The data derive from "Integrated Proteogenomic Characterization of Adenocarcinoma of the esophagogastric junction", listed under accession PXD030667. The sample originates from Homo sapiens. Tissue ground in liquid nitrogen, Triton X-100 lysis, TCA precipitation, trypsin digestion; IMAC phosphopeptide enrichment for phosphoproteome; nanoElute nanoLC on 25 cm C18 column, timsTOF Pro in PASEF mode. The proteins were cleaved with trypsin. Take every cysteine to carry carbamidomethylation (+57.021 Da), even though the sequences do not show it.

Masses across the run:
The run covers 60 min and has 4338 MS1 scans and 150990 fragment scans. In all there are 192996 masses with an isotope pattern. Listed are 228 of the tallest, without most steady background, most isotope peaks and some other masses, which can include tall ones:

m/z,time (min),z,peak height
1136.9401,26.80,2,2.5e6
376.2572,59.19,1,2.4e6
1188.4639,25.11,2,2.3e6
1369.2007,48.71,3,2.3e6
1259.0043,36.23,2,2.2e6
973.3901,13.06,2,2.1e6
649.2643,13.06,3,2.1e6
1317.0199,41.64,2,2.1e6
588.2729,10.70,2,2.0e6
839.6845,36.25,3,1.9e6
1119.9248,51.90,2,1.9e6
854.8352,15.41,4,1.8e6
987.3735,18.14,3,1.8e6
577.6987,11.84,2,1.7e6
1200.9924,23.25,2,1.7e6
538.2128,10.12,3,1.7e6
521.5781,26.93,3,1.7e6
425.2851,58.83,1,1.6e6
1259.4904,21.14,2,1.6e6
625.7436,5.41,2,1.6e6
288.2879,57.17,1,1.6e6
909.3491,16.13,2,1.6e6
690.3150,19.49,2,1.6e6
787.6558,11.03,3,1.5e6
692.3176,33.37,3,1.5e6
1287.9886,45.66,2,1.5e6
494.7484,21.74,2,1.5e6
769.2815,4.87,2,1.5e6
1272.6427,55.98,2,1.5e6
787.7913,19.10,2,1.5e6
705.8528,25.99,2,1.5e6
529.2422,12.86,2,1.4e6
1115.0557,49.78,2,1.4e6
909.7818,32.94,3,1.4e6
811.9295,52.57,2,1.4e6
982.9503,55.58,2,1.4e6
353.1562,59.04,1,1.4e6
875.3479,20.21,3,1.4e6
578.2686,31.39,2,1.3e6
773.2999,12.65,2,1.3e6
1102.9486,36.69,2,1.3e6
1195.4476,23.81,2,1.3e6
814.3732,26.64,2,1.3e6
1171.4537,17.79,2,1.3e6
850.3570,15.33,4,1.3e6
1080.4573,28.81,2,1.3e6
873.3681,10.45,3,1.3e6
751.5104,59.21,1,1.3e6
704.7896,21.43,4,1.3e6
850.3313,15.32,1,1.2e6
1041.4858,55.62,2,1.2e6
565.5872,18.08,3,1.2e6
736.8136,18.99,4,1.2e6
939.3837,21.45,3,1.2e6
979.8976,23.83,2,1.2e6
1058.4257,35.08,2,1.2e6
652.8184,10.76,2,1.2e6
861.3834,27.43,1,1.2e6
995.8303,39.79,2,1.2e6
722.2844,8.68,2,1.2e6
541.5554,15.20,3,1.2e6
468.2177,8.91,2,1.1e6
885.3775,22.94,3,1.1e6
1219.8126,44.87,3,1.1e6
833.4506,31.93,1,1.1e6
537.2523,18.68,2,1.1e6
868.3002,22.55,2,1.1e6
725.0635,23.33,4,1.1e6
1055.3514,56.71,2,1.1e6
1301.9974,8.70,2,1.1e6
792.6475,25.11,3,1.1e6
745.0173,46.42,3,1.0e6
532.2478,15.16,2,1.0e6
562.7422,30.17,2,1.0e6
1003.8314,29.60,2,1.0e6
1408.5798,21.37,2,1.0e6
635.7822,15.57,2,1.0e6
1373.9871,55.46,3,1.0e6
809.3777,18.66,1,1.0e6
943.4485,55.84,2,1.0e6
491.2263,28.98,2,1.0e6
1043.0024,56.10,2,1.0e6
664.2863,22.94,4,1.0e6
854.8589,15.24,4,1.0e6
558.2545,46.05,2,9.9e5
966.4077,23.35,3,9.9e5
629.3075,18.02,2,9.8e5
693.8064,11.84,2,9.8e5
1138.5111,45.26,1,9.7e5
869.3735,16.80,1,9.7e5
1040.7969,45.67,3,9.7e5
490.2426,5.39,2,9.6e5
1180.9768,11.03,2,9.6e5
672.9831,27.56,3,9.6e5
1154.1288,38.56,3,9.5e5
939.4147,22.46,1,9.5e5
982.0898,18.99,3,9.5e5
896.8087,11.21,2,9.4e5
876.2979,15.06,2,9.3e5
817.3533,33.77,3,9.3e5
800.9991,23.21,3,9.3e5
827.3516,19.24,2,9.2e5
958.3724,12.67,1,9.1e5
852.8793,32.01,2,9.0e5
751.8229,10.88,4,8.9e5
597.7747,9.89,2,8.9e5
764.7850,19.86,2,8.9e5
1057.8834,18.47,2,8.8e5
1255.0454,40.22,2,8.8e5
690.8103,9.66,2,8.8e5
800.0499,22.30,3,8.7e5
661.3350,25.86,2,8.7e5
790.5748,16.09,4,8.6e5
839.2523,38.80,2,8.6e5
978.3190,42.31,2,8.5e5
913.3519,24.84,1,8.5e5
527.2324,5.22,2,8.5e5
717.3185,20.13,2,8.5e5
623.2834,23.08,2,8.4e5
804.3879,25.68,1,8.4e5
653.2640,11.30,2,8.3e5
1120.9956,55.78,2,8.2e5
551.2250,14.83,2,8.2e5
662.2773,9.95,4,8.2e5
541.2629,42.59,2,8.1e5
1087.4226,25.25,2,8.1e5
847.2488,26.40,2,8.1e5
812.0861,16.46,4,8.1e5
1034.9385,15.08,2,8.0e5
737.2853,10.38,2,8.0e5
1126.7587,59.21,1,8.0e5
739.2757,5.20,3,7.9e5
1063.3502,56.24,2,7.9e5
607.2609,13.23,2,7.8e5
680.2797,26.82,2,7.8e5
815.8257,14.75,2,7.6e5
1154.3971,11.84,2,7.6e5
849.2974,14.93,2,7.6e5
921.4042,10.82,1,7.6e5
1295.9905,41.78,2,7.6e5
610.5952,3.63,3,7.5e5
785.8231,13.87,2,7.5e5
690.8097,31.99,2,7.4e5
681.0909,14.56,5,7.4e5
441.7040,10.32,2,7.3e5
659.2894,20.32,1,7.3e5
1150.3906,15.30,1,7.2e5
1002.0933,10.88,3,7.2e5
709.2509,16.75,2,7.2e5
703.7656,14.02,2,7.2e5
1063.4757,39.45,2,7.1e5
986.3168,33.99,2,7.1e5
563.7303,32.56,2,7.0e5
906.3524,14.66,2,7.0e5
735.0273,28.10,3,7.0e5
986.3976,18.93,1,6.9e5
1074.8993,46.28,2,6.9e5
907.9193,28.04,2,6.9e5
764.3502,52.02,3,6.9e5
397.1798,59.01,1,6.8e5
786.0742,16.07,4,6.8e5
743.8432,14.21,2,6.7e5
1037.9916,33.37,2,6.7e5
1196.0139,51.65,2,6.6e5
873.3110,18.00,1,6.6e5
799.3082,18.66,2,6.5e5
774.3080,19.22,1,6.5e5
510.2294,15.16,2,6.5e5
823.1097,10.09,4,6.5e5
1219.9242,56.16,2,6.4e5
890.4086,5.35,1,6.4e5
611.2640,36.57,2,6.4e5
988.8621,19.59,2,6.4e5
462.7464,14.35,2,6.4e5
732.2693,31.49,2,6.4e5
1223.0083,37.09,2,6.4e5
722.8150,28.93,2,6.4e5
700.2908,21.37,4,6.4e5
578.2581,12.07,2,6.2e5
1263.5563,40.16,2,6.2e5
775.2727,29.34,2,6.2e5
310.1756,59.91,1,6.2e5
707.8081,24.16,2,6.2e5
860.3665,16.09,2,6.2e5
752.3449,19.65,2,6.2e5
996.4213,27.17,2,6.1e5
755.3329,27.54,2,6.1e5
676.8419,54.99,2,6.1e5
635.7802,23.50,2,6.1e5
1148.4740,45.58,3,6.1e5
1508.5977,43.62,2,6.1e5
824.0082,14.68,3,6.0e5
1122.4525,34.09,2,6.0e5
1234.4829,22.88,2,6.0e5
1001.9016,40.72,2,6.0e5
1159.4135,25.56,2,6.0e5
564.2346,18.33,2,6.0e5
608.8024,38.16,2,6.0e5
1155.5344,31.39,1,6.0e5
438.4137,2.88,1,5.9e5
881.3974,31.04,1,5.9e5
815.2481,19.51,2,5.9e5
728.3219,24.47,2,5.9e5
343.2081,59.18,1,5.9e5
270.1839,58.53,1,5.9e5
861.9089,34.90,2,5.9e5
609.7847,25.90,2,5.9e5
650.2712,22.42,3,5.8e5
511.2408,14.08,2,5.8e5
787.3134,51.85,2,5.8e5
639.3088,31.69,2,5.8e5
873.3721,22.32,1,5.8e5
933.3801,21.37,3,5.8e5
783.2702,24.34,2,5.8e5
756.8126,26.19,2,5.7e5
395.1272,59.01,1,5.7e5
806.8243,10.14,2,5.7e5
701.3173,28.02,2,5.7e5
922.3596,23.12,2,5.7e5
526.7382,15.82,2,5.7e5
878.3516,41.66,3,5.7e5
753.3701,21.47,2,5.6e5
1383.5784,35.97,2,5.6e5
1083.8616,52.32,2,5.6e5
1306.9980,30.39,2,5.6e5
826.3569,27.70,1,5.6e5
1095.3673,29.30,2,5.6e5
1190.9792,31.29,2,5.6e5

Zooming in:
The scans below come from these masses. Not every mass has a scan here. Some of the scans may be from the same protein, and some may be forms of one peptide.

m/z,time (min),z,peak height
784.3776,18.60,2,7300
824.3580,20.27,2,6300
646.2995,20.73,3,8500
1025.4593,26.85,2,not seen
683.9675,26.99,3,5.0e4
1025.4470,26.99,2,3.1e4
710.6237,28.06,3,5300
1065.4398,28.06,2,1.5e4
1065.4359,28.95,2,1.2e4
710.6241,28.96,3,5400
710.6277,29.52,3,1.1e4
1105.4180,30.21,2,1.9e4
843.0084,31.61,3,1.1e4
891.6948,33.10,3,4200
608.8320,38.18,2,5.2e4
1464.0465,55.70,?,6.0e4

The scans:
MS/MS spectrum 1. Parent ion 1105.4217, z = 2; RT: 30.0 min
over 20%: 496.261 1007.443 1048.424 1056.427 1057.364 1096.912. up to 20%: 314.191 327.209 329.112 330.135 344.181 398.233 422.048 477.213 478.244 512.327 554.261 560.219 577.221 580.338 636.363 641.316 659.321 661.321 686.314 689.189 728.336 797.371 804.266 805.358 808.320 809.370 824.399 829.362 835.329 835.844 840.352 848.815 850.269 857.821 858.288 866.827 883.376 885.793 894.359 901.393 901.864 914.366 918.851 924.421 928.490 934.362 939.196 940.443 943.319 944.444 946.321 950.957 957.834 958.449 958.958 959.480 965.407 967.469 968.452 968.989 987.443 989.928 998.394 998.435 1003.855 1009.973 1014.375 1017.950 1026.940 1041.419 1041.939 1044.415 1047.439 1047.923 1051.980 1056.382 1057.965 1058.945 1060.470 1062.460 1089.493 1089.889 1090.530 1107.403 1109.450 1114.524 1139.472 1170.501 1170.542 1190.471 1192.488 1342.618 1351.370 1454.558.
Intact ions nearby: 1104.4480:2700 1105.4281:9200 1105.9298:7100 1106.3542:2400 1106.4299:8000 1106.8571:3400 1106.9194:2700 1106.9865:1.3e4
Matches: {"LVNALS[Phospho]EDTGHS[Phospho]S[Phospho]YPSHR": 0.50, "LVNALS[Phospho]EDT[Phospho]GHSS[Phospho]YPSHR": 0.30, "LVNALS[Phospho]EDT[Phospho]GHS[Phospho]SYPSHR": 0.05}
From: Chemerin-like receptor 1 (CMKLR1, Q99788)
Assignments for the first candidate:
m/z 327.209: b3
m/z 398.233: b4
m/z 478.244: y4-18
m/z 496.261: y4
m/z 580.338: b6-98
m/z 641.316: y5-18
m/z 659.321: y5
m/z 728.336: y6-98
m/z 808.320: y6-18
m/z 824.399: b8-98
m/z 850.269: y13^2
m/z 857.821: y14-98^2
m/z 1056.427: precursor-98^2
m/z 1062.460: b10-18
m/z 1096.912: precursor-17^2
m/z 1190.471: y10-98

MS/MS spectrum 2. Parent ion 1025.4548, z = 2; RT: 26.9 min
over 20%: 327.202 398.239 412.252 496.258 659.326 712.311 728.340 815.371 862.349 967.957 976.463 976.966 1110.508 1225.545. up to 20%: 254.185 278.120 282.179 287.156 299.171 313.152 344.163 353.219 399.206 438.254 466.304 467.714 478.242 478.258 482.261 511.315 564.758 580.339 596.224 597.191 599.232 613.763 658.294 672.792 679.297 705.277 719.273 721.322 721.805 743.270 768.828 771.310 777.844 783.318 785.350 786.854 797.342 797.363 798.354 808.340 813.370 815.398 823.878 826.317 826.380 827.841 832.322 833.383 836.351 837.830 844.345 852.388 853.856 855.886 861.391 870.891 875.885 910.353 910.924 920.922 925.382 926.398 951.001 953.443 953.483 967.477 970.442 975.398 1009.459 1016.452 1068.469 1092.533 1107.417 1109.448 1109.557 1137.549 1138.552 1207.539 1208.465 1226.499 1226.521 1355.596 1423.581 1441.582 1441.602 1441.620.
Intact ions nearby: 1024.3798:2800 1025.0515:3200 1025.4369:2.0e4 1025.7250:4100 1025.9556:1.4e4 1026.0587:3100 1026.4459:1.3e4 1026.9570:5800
Matches: {"LVNALSEDTGHSS[Phospho]YPSHR": 0.98}
From: Chemerin-like receptor 1 (CMKLR1, Q99788)
Assignments:
m/z 299.171: NAL internal
m/z 327.202: b3
m/z 398.239: b4
m/z 399.206: y3
m/z 478.258: y4-18
m/z 496.258: y4
m/z 511.315: b5
m/z 580.339: b6-18
m/z 596.224: y10-17^2
m/z 659.326: y5
m/z 721.322: y13-98^2
m/z 728.340: y6-98
m/z 768.828: b14-18^2
m/z 777.844: y14-98^2
m/z 813.370: y15-98^2
m/z 815.371: y7-98
m/z 826.317: y6
m/z 853.856: y15-17^2
m/z 862.349: y15^2
m/z 910.353: y16-18^2
m/z 976.463: precursor-98^2
m/z 976.966: precursor-98^2 iso1
m/z 1009.459: y9-98
m/z 1016.452: precursor-18^2
m/z 1107.417: y9
m/z 1110.508: y10-98
m/z 1137.549: b11
m/z 1138.552: b11 iso1
m/z 1207.539: b12-17
m/z 1208.465: y10
m/z 1225.545: y11-98
m/z 1441.602: y13-98

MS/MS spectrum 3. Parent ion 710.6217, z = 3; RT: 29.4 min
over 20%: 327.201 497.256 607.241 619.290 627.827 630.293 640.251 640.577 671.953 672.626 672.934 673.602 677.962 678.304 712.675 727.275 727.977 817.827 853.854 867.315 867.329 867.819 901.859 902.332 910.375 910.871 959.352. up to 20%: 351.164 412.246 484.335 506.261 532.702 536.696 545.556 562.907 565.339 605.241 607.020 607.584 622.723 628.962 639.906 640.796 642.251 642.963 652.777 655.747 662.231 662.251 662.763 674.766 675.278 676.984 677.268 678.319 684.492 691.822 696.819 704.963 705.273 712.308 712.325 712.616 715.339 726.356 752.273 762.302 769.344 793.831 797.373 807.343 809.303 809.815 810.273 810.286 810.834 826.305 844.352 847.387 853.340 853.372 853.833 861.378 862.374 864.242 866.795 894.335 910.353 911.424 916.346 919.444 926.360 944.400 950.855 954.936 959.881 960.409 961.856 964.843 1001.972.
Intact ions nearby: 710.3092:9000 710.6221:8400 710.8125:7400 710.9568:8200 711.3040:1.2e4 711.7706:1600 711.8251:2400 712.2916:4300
Matches: {"LVNALS[Phospho]EDTGHSSY[Phospho]PSHR": 0.25, "LVNALSEDTGHS[Phospho]S[Phospho]YPSHR": 0.10, "LVNALSEDTGHS[Phospho]SYPS[Phospho]HR": 0.10, "LVNALS[Phospho]EDTGHSS[Phospho]YPSHR": 0.05}
From: Chemerin-like receptor 1 (CMKLR1, Q99788), if the peptide is right
Assignments for the first candidate:
m/z 327.201: b3
m/z 639.906: y16^3
m/z 652.777: b12^2
m/z 662.251: y11^2
m/z 672.934: y17^3
m/z 677.962: precursor-98^3
m/z 678.319: b6
m/z 704.963: precursor-17^3
m/z 809.303: y6-17
m/z 810.286: y13^2
m/z 817.827: y14-98^2
m/z 853.340: y15-98^2
m/z 902.332: y15^2
m/z 910.375: y16-98^2
m/z 950.855: y16-17^2
m/z 959.352: y16^2

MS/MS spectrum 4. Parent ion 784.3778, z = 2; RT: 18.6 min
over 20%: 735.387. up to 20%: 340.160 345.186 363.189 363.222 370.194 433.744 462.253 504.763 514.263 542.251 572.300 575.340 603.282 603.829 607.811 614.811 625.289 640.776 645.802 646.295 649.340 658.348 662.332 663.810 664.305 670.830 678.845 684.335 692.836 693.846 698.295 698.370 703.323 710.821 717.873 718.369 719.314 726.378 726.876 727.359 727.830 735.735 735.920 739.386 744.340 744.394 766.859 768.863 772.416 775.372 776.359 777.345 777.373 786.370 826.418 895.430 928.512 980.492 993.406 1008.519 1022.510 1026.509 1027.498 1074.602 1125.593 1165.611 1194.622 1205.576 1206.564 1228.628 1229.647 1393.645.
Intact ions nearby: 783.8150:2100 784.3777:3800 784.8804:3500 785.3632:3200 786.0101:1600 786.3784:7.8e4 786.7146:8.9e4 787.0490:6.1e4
Matches: {"LQGQDRQS[Phospho]IVSEK": 0.99}
From: Dual oxidase 1 (DUOX1, Q9NRD9)
Assignments:
m/z 363.189: y3
m/z 462.253: y4
m/z 504.763: b9-98^2
m/z 514.263: a5
m/z 542.251: b5
m/z 575.340: y5
m/z 603.282: b10^2
m/z 614.811: y11-98^2
m/z 662.332: b12-98^2
m/z 663.810: y11^2
m/z 678.845: y12-98^2
m/z 698.370: b6
m/z 719.314: y12-17^2
m/z 727.830: y12^2
m/z 735.387: precursor-98^2
m/z 772.416: y7-98
m/z 775.372: precursor-18^2
m/z 826.418: b7
m/z 895.430: b8-98
m/z 928.512: y8-98
m/z 993.406: b8
m/z 1008.519: b9-98
m/z 1026.509: y8
m/z 1194.622: b11-98
m/z 1205.576: b10
m/z 1228.628: y11-98

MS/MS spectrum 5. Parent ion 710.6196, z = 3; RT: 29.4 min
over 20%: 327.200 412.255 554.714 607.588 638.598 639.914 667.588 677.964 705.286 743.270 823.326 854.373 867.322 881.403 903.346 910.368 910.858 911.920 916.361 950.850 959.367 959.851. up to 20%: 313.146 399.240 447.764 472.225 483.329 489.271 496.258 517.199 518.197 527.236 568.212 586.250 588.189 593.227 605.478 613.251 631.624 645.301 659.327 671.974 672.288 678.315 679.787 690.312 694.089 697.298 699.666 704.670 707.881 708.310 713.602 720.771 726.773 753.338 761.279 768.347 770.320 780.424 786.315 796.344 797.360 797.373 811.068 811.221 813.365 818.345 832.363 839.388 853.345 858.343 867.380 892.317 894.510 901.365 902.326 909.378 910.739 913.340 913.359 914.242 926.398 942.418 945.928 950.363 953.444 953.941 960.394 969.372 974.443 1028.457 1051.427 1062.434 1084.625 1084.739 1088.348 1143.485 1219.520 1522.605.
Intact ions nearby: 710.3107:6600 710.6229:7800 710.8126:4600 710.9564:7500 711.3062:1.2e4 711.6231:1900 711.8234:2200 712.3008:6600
Matches: {"LVNALS[Phospho]EDTGHS[Phospho]SYPSHR": 0.35, "LVNALS[Phospho]EDTGHSS[Phospho]YPSHR": 0.35, "LVNALS[Phospho]EDTGHSSY[Phospho]PSHR": 0.10, "LVNALS[Phospho]EDT[Phospho]GHSSYPSHR": 0.05}
From: Chemerin-like receptor 1 (CMKLR1, Q99788), if the peptide is right
Assignments for the first candidate:
m/z 327.200: b3
m/z 496.258: y4
m/z 517.199: y8-17^2
m/z 659.327: y5
m/z 677.964: precursor-98^3
m/z 678.315: b6
m/z 726.773: y12^2
m/z 761.279: y13-98^2
m/z 853.345: y15-98^2
m/z 902.326: y15^2
m/z 910.368: y16-98^2
m/z 913.359: y7
m/z 950.363: y16-18^2
m/z 950.850: y16-17^2
m/z 959.367: y16^2
m/z 969.372: b17-18^2
m/z 1062.434: b10-18

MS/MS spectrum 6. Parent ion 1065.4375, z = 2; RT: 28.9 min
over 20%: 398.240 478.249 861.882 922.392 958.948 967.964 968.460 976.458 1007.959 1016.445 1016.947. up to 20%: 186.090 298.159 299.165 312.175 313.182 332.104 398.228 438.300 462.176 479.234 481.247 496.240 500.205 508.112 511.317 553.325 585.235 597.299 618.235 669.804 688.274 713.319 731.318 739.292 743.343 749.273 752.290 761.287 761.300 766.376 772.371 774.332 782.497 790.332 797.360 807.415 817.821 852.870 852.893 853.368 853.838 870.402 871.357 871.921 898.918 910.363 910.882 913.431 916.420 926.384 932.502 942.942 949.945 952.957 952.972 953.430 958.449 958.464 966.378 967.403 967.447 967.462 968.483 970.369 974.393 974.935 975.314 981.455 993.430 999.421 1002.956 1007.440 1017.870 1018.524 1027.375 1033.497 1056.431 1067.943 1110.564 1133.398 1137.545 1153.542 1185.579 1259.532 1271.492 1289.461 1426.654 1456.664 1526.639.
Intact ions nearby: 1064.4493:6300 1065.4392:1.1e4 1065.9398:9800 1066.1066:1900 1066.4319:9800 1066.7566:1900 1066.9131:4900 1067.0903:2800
Matches: {"LVNALSEDTGHSS[Phospho]YPS[Phospho]HR": 0.50, "LVNALSEDTGHS[Phospho]SYPS[Phospho]HR": 0.25, "LVNALS[Phospho]EDTGHSSYPS[Phospho]HR": 0.05}
From: Chemerin-like receptor 1 (CMKLR1, Q99788), if the peptide is right
Assignments for the first candidate:
m/z 312.175: y2
m/z 398.240: b4
m/z 478.249: y4-98
m/z 511.317: b5
m/z 739.292: y5
m/z 761.287: y13-98^2
m/z 817.821: y14-98^2
m/z 853.368: y15-98^2
m/z 910.363: y16-98^2
m/z 975.314: y7-18
m/z 1016.445: precursor-98^2
m/z 1056.431: precursor-18^2
m/z 1137.545: b11
m/z 1456.664: b14-98

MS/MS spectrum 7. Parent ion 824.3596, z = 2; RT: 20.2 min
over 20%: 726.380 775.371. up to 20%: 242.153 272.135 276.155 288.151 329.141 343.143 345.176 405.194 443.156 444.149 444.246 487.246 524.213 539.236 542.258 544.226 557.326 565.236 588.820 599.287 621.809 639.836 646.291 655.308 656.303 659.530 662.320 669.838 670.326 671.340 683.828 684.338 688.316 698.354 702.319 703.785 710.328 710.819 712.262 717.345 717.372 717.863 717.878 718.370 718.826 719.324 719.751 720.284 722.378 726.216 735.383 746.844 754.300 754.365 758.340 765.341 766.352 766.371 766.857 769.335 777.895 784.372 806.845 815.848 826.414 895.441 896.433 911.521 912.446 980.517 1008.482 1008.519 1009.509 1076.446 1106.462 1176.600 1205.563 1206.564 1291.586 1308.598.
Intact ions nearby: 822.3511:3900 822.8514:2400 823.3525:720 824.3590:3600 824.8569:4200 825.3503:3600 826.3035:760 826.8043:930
Against scan 4, the neutral mass is about 79.96 Da heavier. The peaks in common include that scan's b5, b6, b7 and b10. Shifted by that mass, divided by the ion's charge: scan 4's y3 to 443.156, y5 to 655.308, y8 to 1106.462, y11^2 to 703.785.
Matches: {"LQGQDRQS[Phospho]IVS[Phospho]EK": 0.99}
From: Dual oxidase 1 (DUOX1, Q9NRD9)
Assignments:
m/z 242.153: b2
m/z 272.135: DR internal
m/z 276.155: y2
m/z 345.176: y3-98
m/z 405.194: b7-17^2
m/z 443.156: y3
m/z 444.246: y4-98
m/z 524.213: y4-18
m/z 542.258: b5
m/z 557.326: y5-98
m/z 655.308: y5
m/z 698.354: b6
m/z 702.319: b12-98^2
m/z 703.785: y11^2
m/z 718.826: y12-98^2
m/z 719.324: y12-98^2 iso1
m/z 775.371: precursor-98^2
m/z 815.848: precursor-17^2
m/z 826.414: b7
m/z 895.441: b8-98
m/z 1008.482: y8-98
m/z 1008.519: b9-98
m/z 1106.462: y8
m/z 1205.563: b10
m/z 1308.598: y11-98

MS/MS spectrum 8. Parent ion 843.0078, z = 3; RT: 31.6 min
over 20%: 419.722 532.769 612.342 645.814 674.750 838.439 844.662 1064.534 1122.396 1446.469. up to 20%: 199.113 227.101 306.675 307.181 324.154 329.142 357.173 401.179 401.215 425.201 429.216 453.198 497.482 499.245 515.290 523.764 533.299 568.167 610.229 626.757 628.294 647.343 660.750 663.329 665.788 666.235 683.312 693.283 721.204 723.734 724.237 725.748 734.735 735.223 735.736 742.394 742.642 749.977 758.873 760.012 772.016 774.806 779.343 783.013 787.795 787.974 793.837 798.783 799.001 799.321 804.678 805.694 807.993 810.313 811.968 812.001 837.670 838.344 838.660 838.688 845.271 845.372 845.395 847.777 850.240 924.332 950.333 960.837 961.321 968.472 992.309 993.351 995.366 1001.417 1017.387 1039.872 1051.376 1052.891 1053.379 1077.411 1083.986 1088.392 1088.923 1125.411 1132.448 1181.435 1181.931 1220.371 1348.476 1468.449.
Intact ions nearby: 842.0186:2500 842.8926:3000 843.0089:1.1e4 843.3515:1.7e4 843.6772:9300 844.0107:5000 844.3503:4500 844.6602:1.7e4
Matches: {"DSCQEAALNKDEGNESGEKT[Phospho]HK": 0.25}
Assignments:
m/z 779.343: y6
m/z 804.678: y21^3

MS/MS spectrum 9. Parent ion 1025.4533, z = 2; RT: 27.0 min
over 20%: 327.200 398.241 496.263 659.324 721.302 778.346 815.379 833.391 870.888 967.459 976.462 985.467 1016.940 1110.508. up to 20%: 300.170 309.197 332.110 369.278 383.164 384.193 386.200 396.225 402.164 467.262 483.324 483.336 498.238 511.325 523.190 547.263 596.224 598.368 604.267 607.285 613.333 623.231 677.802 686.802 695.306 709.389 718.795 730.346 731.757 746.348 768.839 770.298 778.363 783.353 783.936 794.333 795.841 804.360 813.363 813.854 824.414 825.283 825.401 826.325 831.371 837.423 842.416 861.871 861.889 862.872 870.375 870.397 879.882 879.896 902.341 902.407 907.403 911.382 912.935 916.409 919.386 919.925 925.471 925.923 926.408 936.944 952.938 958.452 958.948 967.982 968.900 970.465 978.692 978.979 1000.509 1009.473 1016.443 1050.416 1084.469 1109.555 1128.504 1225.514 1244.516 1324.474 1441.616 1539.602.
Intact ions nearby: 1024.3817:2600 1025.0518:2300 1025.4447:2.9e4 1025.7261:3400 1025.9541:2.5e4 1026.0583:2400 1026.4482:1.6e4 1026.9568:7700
The same precursor as scan 2 and at about the same time. Recurring here: that scan's b3, b4, b5, y4, y5 and y6.
Matches: {"LVNALSEDTGHSS[Phospho]YPSHR": 0.70, "LVNALSEDT[Phospho]GHSSYPSHR": 0.15, "LVNALSEDTGHS[Phospho]SYPSHR": 0.10}
From: Chemerin-like receptor 1 (CMKLR1, Q99788)
Assignments for the first candidate:
m/z 309.197: b3-18
m/z 327.200: b3
m/z 332.110: SED internal
m/z 398.241: b4
m/z 496.263: y4
m/z 511.325: b5
m/z 596.224: y10-17^2
m/z 598.368: b6
m/z 659.324: y5
m/z 677.802: y12-98^2
m/z 709.389: b7-18
m/z 721.302: y13-98^2
m/z 770.298: y13^2
m/z 813.363: y15-98^2
m/z 815.379: y7-98
m/z 824.414: b8-18
m/z 825.401: b8-17
m/z 826.325: y6
m/z 842.416: b8
m/z 870.397: y16-98^2
m/z 919.386: y16^2
m/z 919.925: y17-98^2
m/z 925.471: b9-18
m/z 968.900: y17^2
m/z 976.462: precursor-98^2
m/z 1000.509: b10
m/z 1009.473: y9-98
m/z 1016.443: precursor-18^2
m/z 1016.940: precursor-17^2
m/z 1050.416: y8
m/z 1110.508: y10-98
m/z 1225.514: y11-98
m/z 1441.616: y13-98
m/z 1539.602: y13

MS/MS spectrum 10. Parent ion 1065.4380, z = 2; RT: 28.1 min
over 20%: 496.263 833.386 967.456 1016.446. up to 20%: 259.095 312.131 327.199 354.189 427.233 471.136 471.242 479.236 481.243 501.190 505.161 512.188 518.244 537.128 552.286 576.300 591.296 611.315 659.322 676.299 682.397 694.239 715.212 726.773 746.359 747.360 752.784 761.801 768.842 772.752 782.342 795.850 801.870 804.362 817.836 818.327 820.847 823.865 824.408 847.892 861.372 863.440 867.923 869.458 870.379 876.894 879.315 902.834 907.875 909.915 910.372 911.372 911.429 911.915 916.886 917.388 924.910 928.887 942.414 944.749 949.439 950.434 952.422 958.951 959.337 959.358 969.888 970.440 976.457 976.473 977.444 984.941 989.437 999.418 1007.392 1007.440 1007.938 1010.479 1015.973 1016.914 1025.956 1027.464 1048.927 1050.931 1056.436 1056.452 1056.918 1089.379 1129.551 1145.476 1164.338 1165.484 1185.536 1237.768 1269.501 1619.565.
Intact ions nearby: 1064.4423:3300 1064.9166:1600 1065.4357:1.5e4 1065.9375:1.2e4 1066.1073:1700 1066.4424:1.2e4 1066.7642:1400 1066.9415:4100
Relative to scan 2, this peptide measures about 79.97 Da heavier. The peaks in common include scan 2's b3, y4 and y5.
Matches: {"LVNALS[Phospho]EDT[Phospho]GHSSYPSHR": 0.99}
From: Chemerin-like receptor 1 (CMKLR1, Q99788)
Assignments:
m/z 312.131: HSS internal
m/z 327.199: b3
m/z 479.236: y4-17
m/z 496.263: y4
m/z 659.322: y5
m/z 726.773: y12^2
m/z 746.359: y6
m/z 817.836: y14-98^2
m/z 824.408: b8-98
m/z 833.386: y7
m/z 910.372: y16-98^2
m/z 952.422: y8-18
m/z 959.358: y16^2
m/z 969.888: b17-17^2
m/z 970.440: y8
m/z 1016.446: precursor-98^2
m/z 1027.464: y9
m/z 1056.436: precursor-18^2
m/z 1056.918: precursor-17^2
m/z 1619.565: y13

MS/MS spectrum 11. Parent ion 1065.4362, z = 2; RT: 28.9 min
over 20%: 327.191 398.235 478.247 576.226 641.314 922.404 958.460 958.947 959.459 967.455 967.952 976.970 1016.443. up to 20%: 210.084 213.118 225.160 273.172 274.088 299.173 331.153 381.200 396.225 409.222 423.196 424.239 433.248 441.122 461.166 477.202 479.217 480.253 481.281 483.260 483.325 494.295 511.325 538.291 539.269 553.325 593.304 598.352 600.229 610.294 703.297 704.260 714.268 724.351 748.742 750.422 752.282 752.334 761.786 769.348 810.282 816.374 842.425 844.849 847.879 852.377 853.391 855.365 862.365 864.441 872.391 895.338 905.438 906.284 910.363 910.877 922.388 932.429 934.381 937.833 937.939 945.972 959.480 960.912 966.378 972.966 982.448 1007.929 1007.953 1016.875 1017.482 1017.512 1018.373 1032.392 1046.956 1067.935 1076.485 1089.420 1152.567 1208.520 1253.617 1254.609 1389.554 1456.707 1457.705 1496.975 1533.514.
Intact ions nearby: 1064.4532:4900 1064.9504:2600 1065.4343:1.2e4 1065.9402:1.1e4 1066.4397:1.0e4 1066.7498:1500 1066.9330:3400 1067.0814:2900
Against scan 2, the neutral mass is about 79.96 Da heavier. Shared peaks include that scan's b4 and b5. Moved by the same mass: that scan's y4 to 576.226, y6 to 906.284.
Matches: {"LVNALSEDTGHSS[Phospho]YPS[Phospho]HR": 0.80, "LVNALSEDTGHS[Phospho]SYPS[Phospho]HR": 0.15}
From: Chemerin-like receptor 1 (CMKLR1, Q99788)
Assignments for the first candidate:
m/z 381.200: y3-98
m/z 398.235: b4
m/z 461.166: y3-18
m/z 478.247: y4-98
m/z 483.325: a5
m/z 494.295: b5-17
m/z 511.325: b5
m/z 576.226: y4
m/z 598.352: b6
m/z 641.314: y5-98
m/z 810.282: y13^2
m/z 842.425: b8
m/z 895.338: y7-98
m/z 906.284: y6
m/z 910.363: y16-98^2
m/z 1016.443: precursor-98^2
m/z 1032.392: y8-98
m/z 1089.420: y9-98

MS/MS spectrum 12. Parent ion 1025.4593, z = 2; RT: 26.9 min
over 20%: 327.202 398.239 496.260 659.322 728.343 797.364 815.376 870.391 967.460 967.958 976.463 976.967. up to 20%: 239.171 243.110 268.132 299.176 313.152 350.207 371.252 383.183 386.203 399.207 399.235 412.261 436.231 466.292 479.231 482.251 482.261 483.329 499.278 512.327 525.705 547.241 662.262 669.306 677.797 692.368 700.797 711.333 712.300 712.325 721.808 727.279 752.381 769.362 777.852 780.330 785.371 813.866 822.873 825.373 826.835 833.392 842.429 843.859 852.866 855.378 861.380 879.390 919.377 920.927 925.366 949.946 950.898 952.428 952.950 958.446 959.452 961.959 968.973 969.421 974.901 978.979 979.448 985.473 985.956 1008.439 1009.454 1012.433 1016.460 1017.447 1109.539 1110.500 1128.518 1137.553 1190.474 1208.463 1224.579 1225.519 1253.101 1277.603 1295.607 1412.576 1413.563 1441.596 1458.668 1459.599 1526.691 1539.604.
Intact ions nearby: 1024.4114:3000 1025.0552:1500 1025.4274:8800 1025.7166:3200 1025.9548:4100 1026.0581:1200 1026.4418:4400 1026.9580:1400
Same precursor as scan 2 and at about the same time. The peaks in common include scan 2's b3, b4, b11, y3, y4, y5 and y10.
Matches: {"LVNALSEDTGHSS[Phospho]YPSHR": 0.98}
From: Chemerin-like receptor 1 (CMKLR1, Q99788)
Assignments:
m/z 327.202: b3
m/z 386.203: NALS internal
m/z 398.239: b4
m/z 399.207: y3
m/z 479.231: y4-17
m/z 496.260: y4
m/z 659.322: y5
m/z 662.262: y11^2
m/z 677.797: y12-98^2
m/z 728.343: y6-98
m/z 777.852: y14-98^2
m/z 815.376: y7-98
m/z 826.835: y14^2
m/z 842.429: b8
m/z 870.391: y16-98^2
m/z 919.377: y16^2
m/z 952.428: y8-98
m/z 976.463: precursor-98^2
m/z 976.967: precursor-98^2 iso1
m/z 1009.454: y9-98
m/z 1016.460: precursor-18^2
m/z 1110.500: y10-98
m/z 1137.553: b11
m/z 1190.474: y10-18
m/z 1208.463: y10
m/z 1224.579: b12
m/z 1225.519: y11-98
m/z 1441.596: y13-98
m/z 1539.604: y13

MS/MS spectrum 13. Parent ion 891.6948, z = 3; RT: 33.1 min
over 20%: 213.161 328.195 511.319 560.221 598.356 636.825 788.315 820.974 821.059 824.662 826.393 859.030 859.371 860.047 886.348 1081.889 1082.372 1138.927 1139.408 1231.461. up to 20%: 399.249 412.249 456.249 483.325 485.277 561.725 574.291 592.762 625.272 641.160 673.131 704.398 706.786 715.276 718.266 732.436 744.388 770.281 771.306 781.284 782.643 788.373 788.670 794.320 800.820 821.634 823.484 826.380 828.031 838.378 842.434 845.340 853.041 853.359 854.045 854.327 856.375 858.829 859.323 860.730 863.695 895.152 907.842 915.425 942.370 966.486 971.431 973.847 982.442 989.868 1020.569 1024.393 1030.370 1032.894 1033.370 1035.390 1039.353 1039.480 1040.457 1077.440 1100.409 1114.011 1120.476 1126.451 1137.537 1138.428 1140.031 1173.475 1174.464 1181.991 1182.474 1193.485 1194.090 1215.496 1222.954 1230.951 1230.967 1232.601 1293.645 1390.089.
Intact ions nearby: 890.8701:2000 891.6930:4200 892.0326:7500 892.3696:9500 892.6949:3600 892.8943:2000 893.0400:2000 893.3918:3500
Matches: {"LVNALSEDTGHSS[Phospho]YPS[Phospho]HRSFT[Phospho]K": 0.20, "LVNALSEDTGHSS[Phospho]YPSHRS[Phospho]FT[Phospho]K": 0.15, "LVNALSEDTGHS[Phospho]SYPS[Phospho]HRSFT[Phospho]K": 0.10, "LVNALSEDTGHSS[Phospho]YPS[Phospho]HRS[Phospho]FTK": 0.10}
From: Chemerin-like receptor 1 (CMKLR1, Q99788), if the peptide is right
Assignments for the first candidate:
m/z 213.161: b2
m/z 483.325: a5
m/z 511.319: b5
m/z 560.221: y8^2
m/z 592.762: y9-98^2
m/z 598.356: b6
m/z 788.315: y12-98^2
m/z 842.434: b8
m/z 859.030: precursor-98^3
m/z 859.371: precursor-98^3 iso1
m/z 973.847: y15^2
m/z 1032.894: y17-98^2
m/z 1081.889: y17^2
m/z 1137.537: b11
m/z 1138.428: y18^2
m/z 1173.475: b20^2
m/z 1181.991: y20-98^2
m/z 1230.967: y20^2
m/z 1231.461: y20^2 iso1

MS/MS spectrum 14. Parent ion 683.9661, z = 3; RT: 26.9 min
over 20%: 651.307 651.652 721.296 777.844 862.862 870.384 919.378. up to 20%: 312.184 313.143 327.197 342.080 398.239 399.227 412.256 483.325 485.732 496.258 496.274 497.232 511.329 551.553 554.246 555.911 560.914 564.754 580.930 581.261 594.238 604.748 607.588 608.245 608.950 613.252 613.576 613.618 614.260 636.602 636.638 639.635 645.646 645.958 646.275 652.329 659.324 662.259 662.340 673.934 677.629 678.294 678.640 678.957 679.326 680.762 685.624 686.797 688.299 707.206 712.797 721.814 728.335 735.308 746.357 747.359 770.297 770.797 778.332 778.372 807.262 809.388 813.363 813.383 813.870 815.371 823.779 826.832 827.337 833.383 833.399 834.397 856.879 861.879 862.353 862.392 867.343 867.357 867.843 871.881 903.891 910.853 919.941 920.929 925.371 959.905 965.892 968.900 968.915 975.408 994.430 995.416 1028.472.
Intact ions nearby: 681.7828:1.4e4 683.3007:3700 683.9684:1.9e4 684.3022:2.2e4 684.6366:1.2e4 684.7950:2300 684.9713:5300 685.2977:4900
Matches: {"LVNALS[Phospho]EDTGHSSYPSHR": 0.45, "LVNALSEDT[Phospho]GHSSYPSHR": 0.40, "LVNALSEDTGHS[Phospho]SYPSHR": 0.10}
From: Chemerin-like receptor 1 (CMKLR1, Q99788)
Assignments for the first candidate:
m/z 312.184: y2
m/z 327.197: b3
m/z 398.239: b4
m/z 483.325: a5
m/z 485.732: y8^2
m/z 496.258: y4
m/z 511.329: b5
m/z 564.754: y10^2
m/z 613.252: y16^3
m/z 646.275: y17^3
m/z 651.307: precursor-98^3
m/z 659.324: y5
m/z 678.294: precursor-17^3
m/z 686.797: y12^2
m/z 721.296: y13-98^2
m/z 728.335: y6-18
m/z 746.357: y6
m/z 770.297: y13^2
m/z 770.797: y13^2 iso1
m/z 777.844: y14-98^2
m/z 813.363: y15-98^2
m/z 813.870: y15-98^2 iso1
m/z 815.371: y7-18
m/z 826.832: y14^2
m/z 827.337: y14^2 iso1
m/z 833.383: y7
m/z 862.353: y15^2
m/z 862.862: y15^2 iso1
m/z 870.384: y16-98^2
m/z 910.853: y16-17^2
m/z 919.378: y16^2
m/z 919.941: y17-98^2
m/z 959.905: y17-18^2
m/z 968.915: y17^2

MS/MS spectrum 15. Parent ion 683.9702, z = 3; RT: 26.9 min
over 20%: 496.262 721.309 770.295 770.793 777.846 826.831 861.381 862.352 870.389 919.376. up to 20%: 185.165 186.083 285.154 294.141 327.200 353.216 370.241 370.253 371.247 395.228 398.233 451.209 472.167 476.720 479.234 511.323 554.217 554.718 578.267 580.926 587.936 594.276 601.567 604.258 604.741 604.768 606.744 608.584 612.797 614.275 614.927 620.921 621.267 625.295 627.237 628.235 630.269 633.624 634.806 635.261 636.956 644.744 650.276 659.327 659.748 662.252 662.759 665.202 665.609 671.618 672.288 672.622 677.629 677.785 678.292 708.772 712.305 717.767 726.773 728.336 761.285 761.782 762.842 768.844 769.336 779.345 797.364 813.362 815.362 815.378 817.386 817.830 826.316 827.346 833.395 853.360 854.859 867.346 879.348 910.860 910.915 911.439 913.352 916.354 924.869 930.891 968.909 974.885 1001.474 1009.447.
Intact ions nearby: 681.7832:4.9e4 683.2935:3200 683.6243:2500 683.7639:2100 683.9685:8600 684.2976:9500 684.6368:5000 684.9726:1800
Same neutral mass as scan 2, at another charge and at about the same time. The peaks in common include that scan's b3, b4, b5, y4, y5, y6 and y15^2.
Matches: {"LVNALSEDTGHSS[Phospho]YPSHR": 0.90, "LVNALSEDTGHS[Phospho]SYPSHR": 0.05}
From: Chemerin-like receptor 1 (CMKLR1, Q99788)
Assignments for the first candidate:
m/z 185.165: a2
m/z 285.154: VNA internal
m/z 327.200: b3
m/z 370.241: a4
m/z 398.233: b4
m/z 476.720: y8-98^2
m/z 479.234: y4-17
m/z 496.262: y4
m/z 511.323: b5
m/z 554.217: y9^2
m/z 554.718: y9^2 iso1
m/z 604.741: y10^2
m/z 612.797: b12^2
m/z 659.327: y5
m/z 662.252: y11^2
m/z 662.759: y11^2 iso1
m/z 677.785: y12-98^2
m/z 678.292: precursor-17^3
m/z 717.767: y12-18^2
m/z 721.309: y13-98^2
m/z 726.773: y12^2
m/z 728.336: y6-98
m/z 761.285: y13-18^2
m/z 761.782: y13-17^2
m/z 770.295: y13^2
m/z 770.793: y13^2 iso1
m/z 777.846: y14-98^2
m/z 813.362: y15-98^2
m/z 815.378: y7-98
m/z 817.830: b15-17^2
m/z 826.316: y6
m/z 826.831: y14^2
m/z 853.360: y15-18^2
m/z 862.352: y15^2
m/z 870.389: y16-98^2
m/z 910.860: y16-17^2
m/z 913.352: y7
m/z 919.376: y16^2
m/z 968.909: y17^2
m/z 1009.447: y9-98

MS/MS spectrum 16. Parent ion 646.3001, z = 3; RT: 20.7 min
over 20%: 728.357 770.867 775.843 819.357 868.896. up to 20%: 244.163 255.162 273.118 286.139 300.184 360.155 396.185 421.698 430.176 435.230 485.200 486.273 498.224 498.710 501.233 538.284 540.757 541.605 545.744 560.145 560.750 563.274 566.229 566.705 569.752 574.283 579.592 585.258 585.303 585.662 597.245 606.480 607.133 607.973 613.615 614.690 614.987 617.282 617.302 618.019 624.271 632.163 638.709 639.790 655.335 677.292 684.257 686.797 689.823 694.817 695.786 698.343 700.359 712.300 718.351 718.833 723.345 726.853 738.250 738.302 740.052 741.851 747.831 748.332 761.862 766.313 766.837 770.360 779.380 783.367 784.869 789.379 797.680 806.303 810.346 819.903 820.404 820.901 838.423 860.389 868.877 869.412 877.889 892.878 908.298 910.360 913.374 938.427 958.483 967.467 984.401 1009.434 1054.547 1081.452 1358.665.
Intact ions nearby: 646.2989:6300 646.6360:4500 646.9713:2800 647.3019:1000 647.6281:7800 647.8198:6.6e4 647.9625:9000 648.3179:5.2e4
Matches: no peptide assigned

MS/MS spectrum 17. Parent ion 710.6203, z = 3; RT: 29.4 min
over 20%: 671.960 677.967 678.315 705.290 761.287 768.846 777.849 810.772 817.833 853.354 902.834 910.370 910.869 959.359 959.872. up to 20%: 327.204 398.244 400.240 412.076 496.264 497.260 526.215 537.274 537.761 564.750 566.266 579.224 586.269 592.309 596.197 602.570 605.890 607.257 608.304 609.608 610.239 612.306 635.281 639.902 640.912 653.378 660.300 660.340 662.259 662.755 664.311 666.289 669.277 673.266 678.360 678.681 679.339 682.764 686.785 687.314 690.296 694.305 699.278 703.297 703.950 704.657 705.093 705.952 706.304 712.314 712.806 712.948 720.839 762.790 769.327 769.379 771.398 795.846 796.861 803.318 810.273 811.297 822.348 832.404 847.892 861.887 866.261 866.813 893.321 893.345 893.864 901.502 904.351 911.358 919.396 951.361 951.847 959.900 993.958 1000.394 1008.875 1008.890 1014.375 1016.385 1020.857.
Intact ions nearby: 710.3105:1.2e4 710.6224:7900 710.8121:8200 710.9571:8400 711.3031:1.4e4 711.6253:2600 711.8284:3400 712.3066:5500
Matches: {"LVNALSEDTGHS[Phospho]S[Phospho]YPSHR": 0.20, "LVNALS[Phospho]EDTGHS[Phospho]SYPSHR": 0.15, "LVNALS[Phospho]EDTGHSSY[Phospho]PSHR": 0.10, "LVNALS[Phospho]EDTGHSS[Phospho]YPSHR": 0.10}
From: Chemerin-like receptor 1 (CMKLR1, Q99788), if the peptide is right
Assignments for the first candidate:
m/z 327.204: b3
m/z 398.244: b4
m/z 496.264: y4
m/z 677.967: precursor-98^3
m/z 761.287: y13-98^2
m/z 810.273: y13^2
m/z 817.833: y14-98^2
m/z 853.354: y15-98^2
m/z 866.813: y14^2
m/z 893.345: y15-18^2
m/z 910.370: y16-98^2
m/z 959.359: y16^2
m/z 959.900: y17-98^2
m/z 1000.394: y17-17^2
m/z 1008.890: y17^2

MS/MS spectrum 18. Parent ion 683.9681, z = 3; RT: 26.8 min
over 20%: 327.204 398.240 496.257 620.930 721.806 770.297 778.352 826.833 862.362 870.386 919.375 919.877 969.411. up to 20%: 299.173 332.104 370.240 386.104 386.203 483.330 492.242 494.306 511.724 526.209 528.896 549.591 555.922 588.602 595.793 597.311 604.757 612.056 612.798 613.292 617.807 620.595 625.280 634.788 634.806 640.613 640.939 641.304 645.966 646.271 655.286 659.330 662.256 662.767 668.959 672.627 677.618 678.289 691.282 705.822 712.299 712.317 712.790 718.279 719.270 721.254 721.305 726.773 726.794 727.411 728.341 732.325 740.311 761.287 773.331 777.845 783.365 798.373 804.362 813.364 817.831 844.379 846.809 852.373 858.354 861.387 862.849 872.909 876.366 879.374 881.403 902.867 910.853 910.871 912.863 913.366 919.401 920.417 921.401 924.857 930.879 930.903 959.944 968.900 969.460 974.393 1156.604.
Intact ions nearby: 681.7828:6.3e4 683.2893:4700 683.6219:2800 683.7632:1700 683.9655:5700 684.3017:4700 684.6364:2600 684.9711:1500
The same precursor as scan 15 and at about the same time. Recurring here: that scan's y7, y11^2, y12^2, y13^2, y14^2, y15^2, y16^2 and y17^2.
Matches: {"LVNALSEDTGHSS[Phospho]YPSHR": 0.75, "LVNALSEDTGHS[Phospho]SYPSHR": 0.20}
From: Chemerin-like receptor 1 (CMKLR1, Q99788)
Assignments for the first candidate:
m/z 299.173: NAL internal
m/z 327.204: b3
m/z 386.203: NALS internal
m/z 398.240: b4
m/z 494.306: b5-17
m/z 496.257: y4
m/z 604.757: y10^2
m/z 612.798: b12^2
m/z 641.304: y5-18
m/z 659.330: y5
m/z 662.256: y11^2
m/z 678.289: precursor-17^3
m/z 718.279: y12-17^2
m/z 721.305: y13-98^2
m/z 726.773: y12^2
m/z 727.411: b7
m/z 728.341: y6-98
m/z 761.287: y13-18^2
m/z 770.297: y13^2
m/z 777.845: y14-98^2
m/z 778.352: y14-98^2 iso1
m/z 813.364: y15-98^2
m/z 817.831: b15-17^2
m/z 826.833: y14^2
m/z 862.362: y15^2
m/z 870.386: y16-98^2
m/z 910.871: y16-17^2
m/z 913.366: y7
m/z 919.375: y16^2
m/z 919.877: y16^2 iso1
m/z 968.900: y17^2

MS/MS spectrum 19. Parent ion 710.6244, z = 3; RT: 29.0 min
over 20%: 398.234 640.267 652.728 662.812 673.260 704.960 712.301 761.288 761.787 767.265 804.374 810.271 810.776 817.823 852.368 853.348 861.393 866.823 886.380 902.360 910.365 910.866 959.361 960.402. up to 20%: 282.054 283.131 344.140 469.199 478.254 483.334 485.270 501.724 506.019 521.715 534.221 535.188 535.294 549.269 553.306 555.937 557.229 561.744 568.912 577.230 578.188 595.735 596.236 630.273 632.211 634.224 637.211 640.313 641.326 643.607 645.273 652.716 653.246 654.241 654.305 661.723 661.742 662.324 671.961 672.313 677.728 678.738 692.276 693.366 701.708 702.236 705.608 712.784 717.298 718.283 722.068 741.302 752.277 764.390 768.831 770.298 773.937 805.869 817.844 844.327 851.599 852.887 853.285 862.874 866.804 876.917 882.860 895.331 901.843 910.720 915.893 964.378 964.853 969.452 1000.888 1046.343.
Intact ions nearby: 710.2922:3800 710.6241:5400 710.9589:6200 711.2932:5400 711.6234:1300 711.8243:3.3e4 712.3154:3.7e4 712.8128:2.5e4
Matches: {"LVNALSEDTGHS[Phospho]SYPS[Phospho]HR": 0.35, "LVNALSEDTGHSS[Phospho]YPS[Phospho]HR": 0.20, "LVNALSEDTGHS[Phospho]S[Phospho]YPSHR": 0.10, "LVNALSEDTGHSSY[Phospho]PS[Phospho]HR": 0.10}
From: Chemerin-like receptor 1 (CMKLR1, Q99788), if the peptide is right
Assignments for the first candidate:
m/z 398.234: b4
m/z 478.254: y4-98
m/z 595.735: y10-98^2
m/z 596.236: y10-98^2 iso1
m/z 641.326: y5-98
m/z 653.246: y11-98^2
m/z 702.236: y11^2
m/z 704.960: precursor-17^3
m/z 761.288: y13-98^2
m/z 761.787: y13-98^2 iso1
m/z 768.831: b14-18^2
m/z 810.271: y13^2
m/z 810.776: y13^2 iso1
m/z 817.823: y14-98^2
m/z 817.844: b15-17^2
m/z 853.348: y15-98^2
m/z 866.823: y14^2
m/z 895.331: y7-98
m/z 910.365: y16-98^2
m/z 910.866: y16-98^2 iso1
m/z 959.361: y16^2

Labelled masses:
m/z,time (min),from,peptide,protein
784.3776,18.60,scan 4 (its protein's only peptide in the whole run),LQGQDRQS[Phospho]IVSEK,DUOX1 (rests on one peptide)
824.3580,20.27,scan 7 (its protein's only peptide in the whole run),LQGQDRQS[Phospho]IVS[Phospho]EK,DUOX1 (rests on one peptide)
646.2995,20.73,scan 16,no label,-
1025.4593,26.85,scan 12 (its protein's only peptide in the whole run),LVNALSEDTGHSS[Phospho]YPSHR,CMKLR1 (rests on one peptide)
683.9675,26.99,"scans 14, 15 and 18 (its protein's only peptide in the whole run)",LVNALSEDTGHSS[Phospho]YPSHR (site uncertain),CMKLR1 (rests on one peptide)
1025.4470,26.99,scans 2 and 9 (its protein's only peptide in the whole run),LVNALSEDTGHSS[Phospho]YPSHR,CMKLR1 (rests on one peptide)
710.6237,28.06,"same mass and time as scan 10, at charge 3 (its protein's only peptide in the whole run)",LVNALS[Phospho]EDT[Phospho]GHSSYPSHR,CMKLR1 (rests on one peptide)
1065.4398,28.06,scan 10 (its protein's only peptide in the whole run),LVNALS[Phospho]EDT[Phospho]GHSSYPSHR,CMKLR1 (rests on one peptide)
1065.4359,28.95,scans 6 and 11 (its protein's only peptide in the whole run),LVNALSEDTGHSS[Phospho]YPS[Phospho]HR (site uncertain),CMKLR1 (rests on one peptide)
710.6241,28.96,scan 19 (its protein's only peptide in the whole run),LVNALSEDTGHS[Phospho]SYPS[Phospho]HR (only a guess),"CMKLR1, if the peptide is right (rests on one peptide)"
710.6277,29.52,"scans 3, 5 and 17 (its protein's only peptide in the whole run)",LVNALS[Phospho]EDTGHS[Phospho]SYPSHR (only a guess),"CMKLR1, if the peptide is right (rests on one peptide)"
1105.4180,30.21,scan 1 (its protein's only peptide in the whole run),LVNALS[Phospho]EDTGHS[Phospho]S[Phospho]YPSHR (site uncertain),CMKLR1 (rests on one peptide)
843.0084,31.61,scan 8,DSCQEAALNKDEGNESGEKT[Phospho]HK (only a guess),-
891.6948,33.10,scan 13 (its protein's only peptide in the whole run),LVNALSEDTGHSS[Phospho]YPS[Phospho]HRSFT[Phospho]K (only a guess),"CMKLR1, if the peptide is right (rests on one peptide)"
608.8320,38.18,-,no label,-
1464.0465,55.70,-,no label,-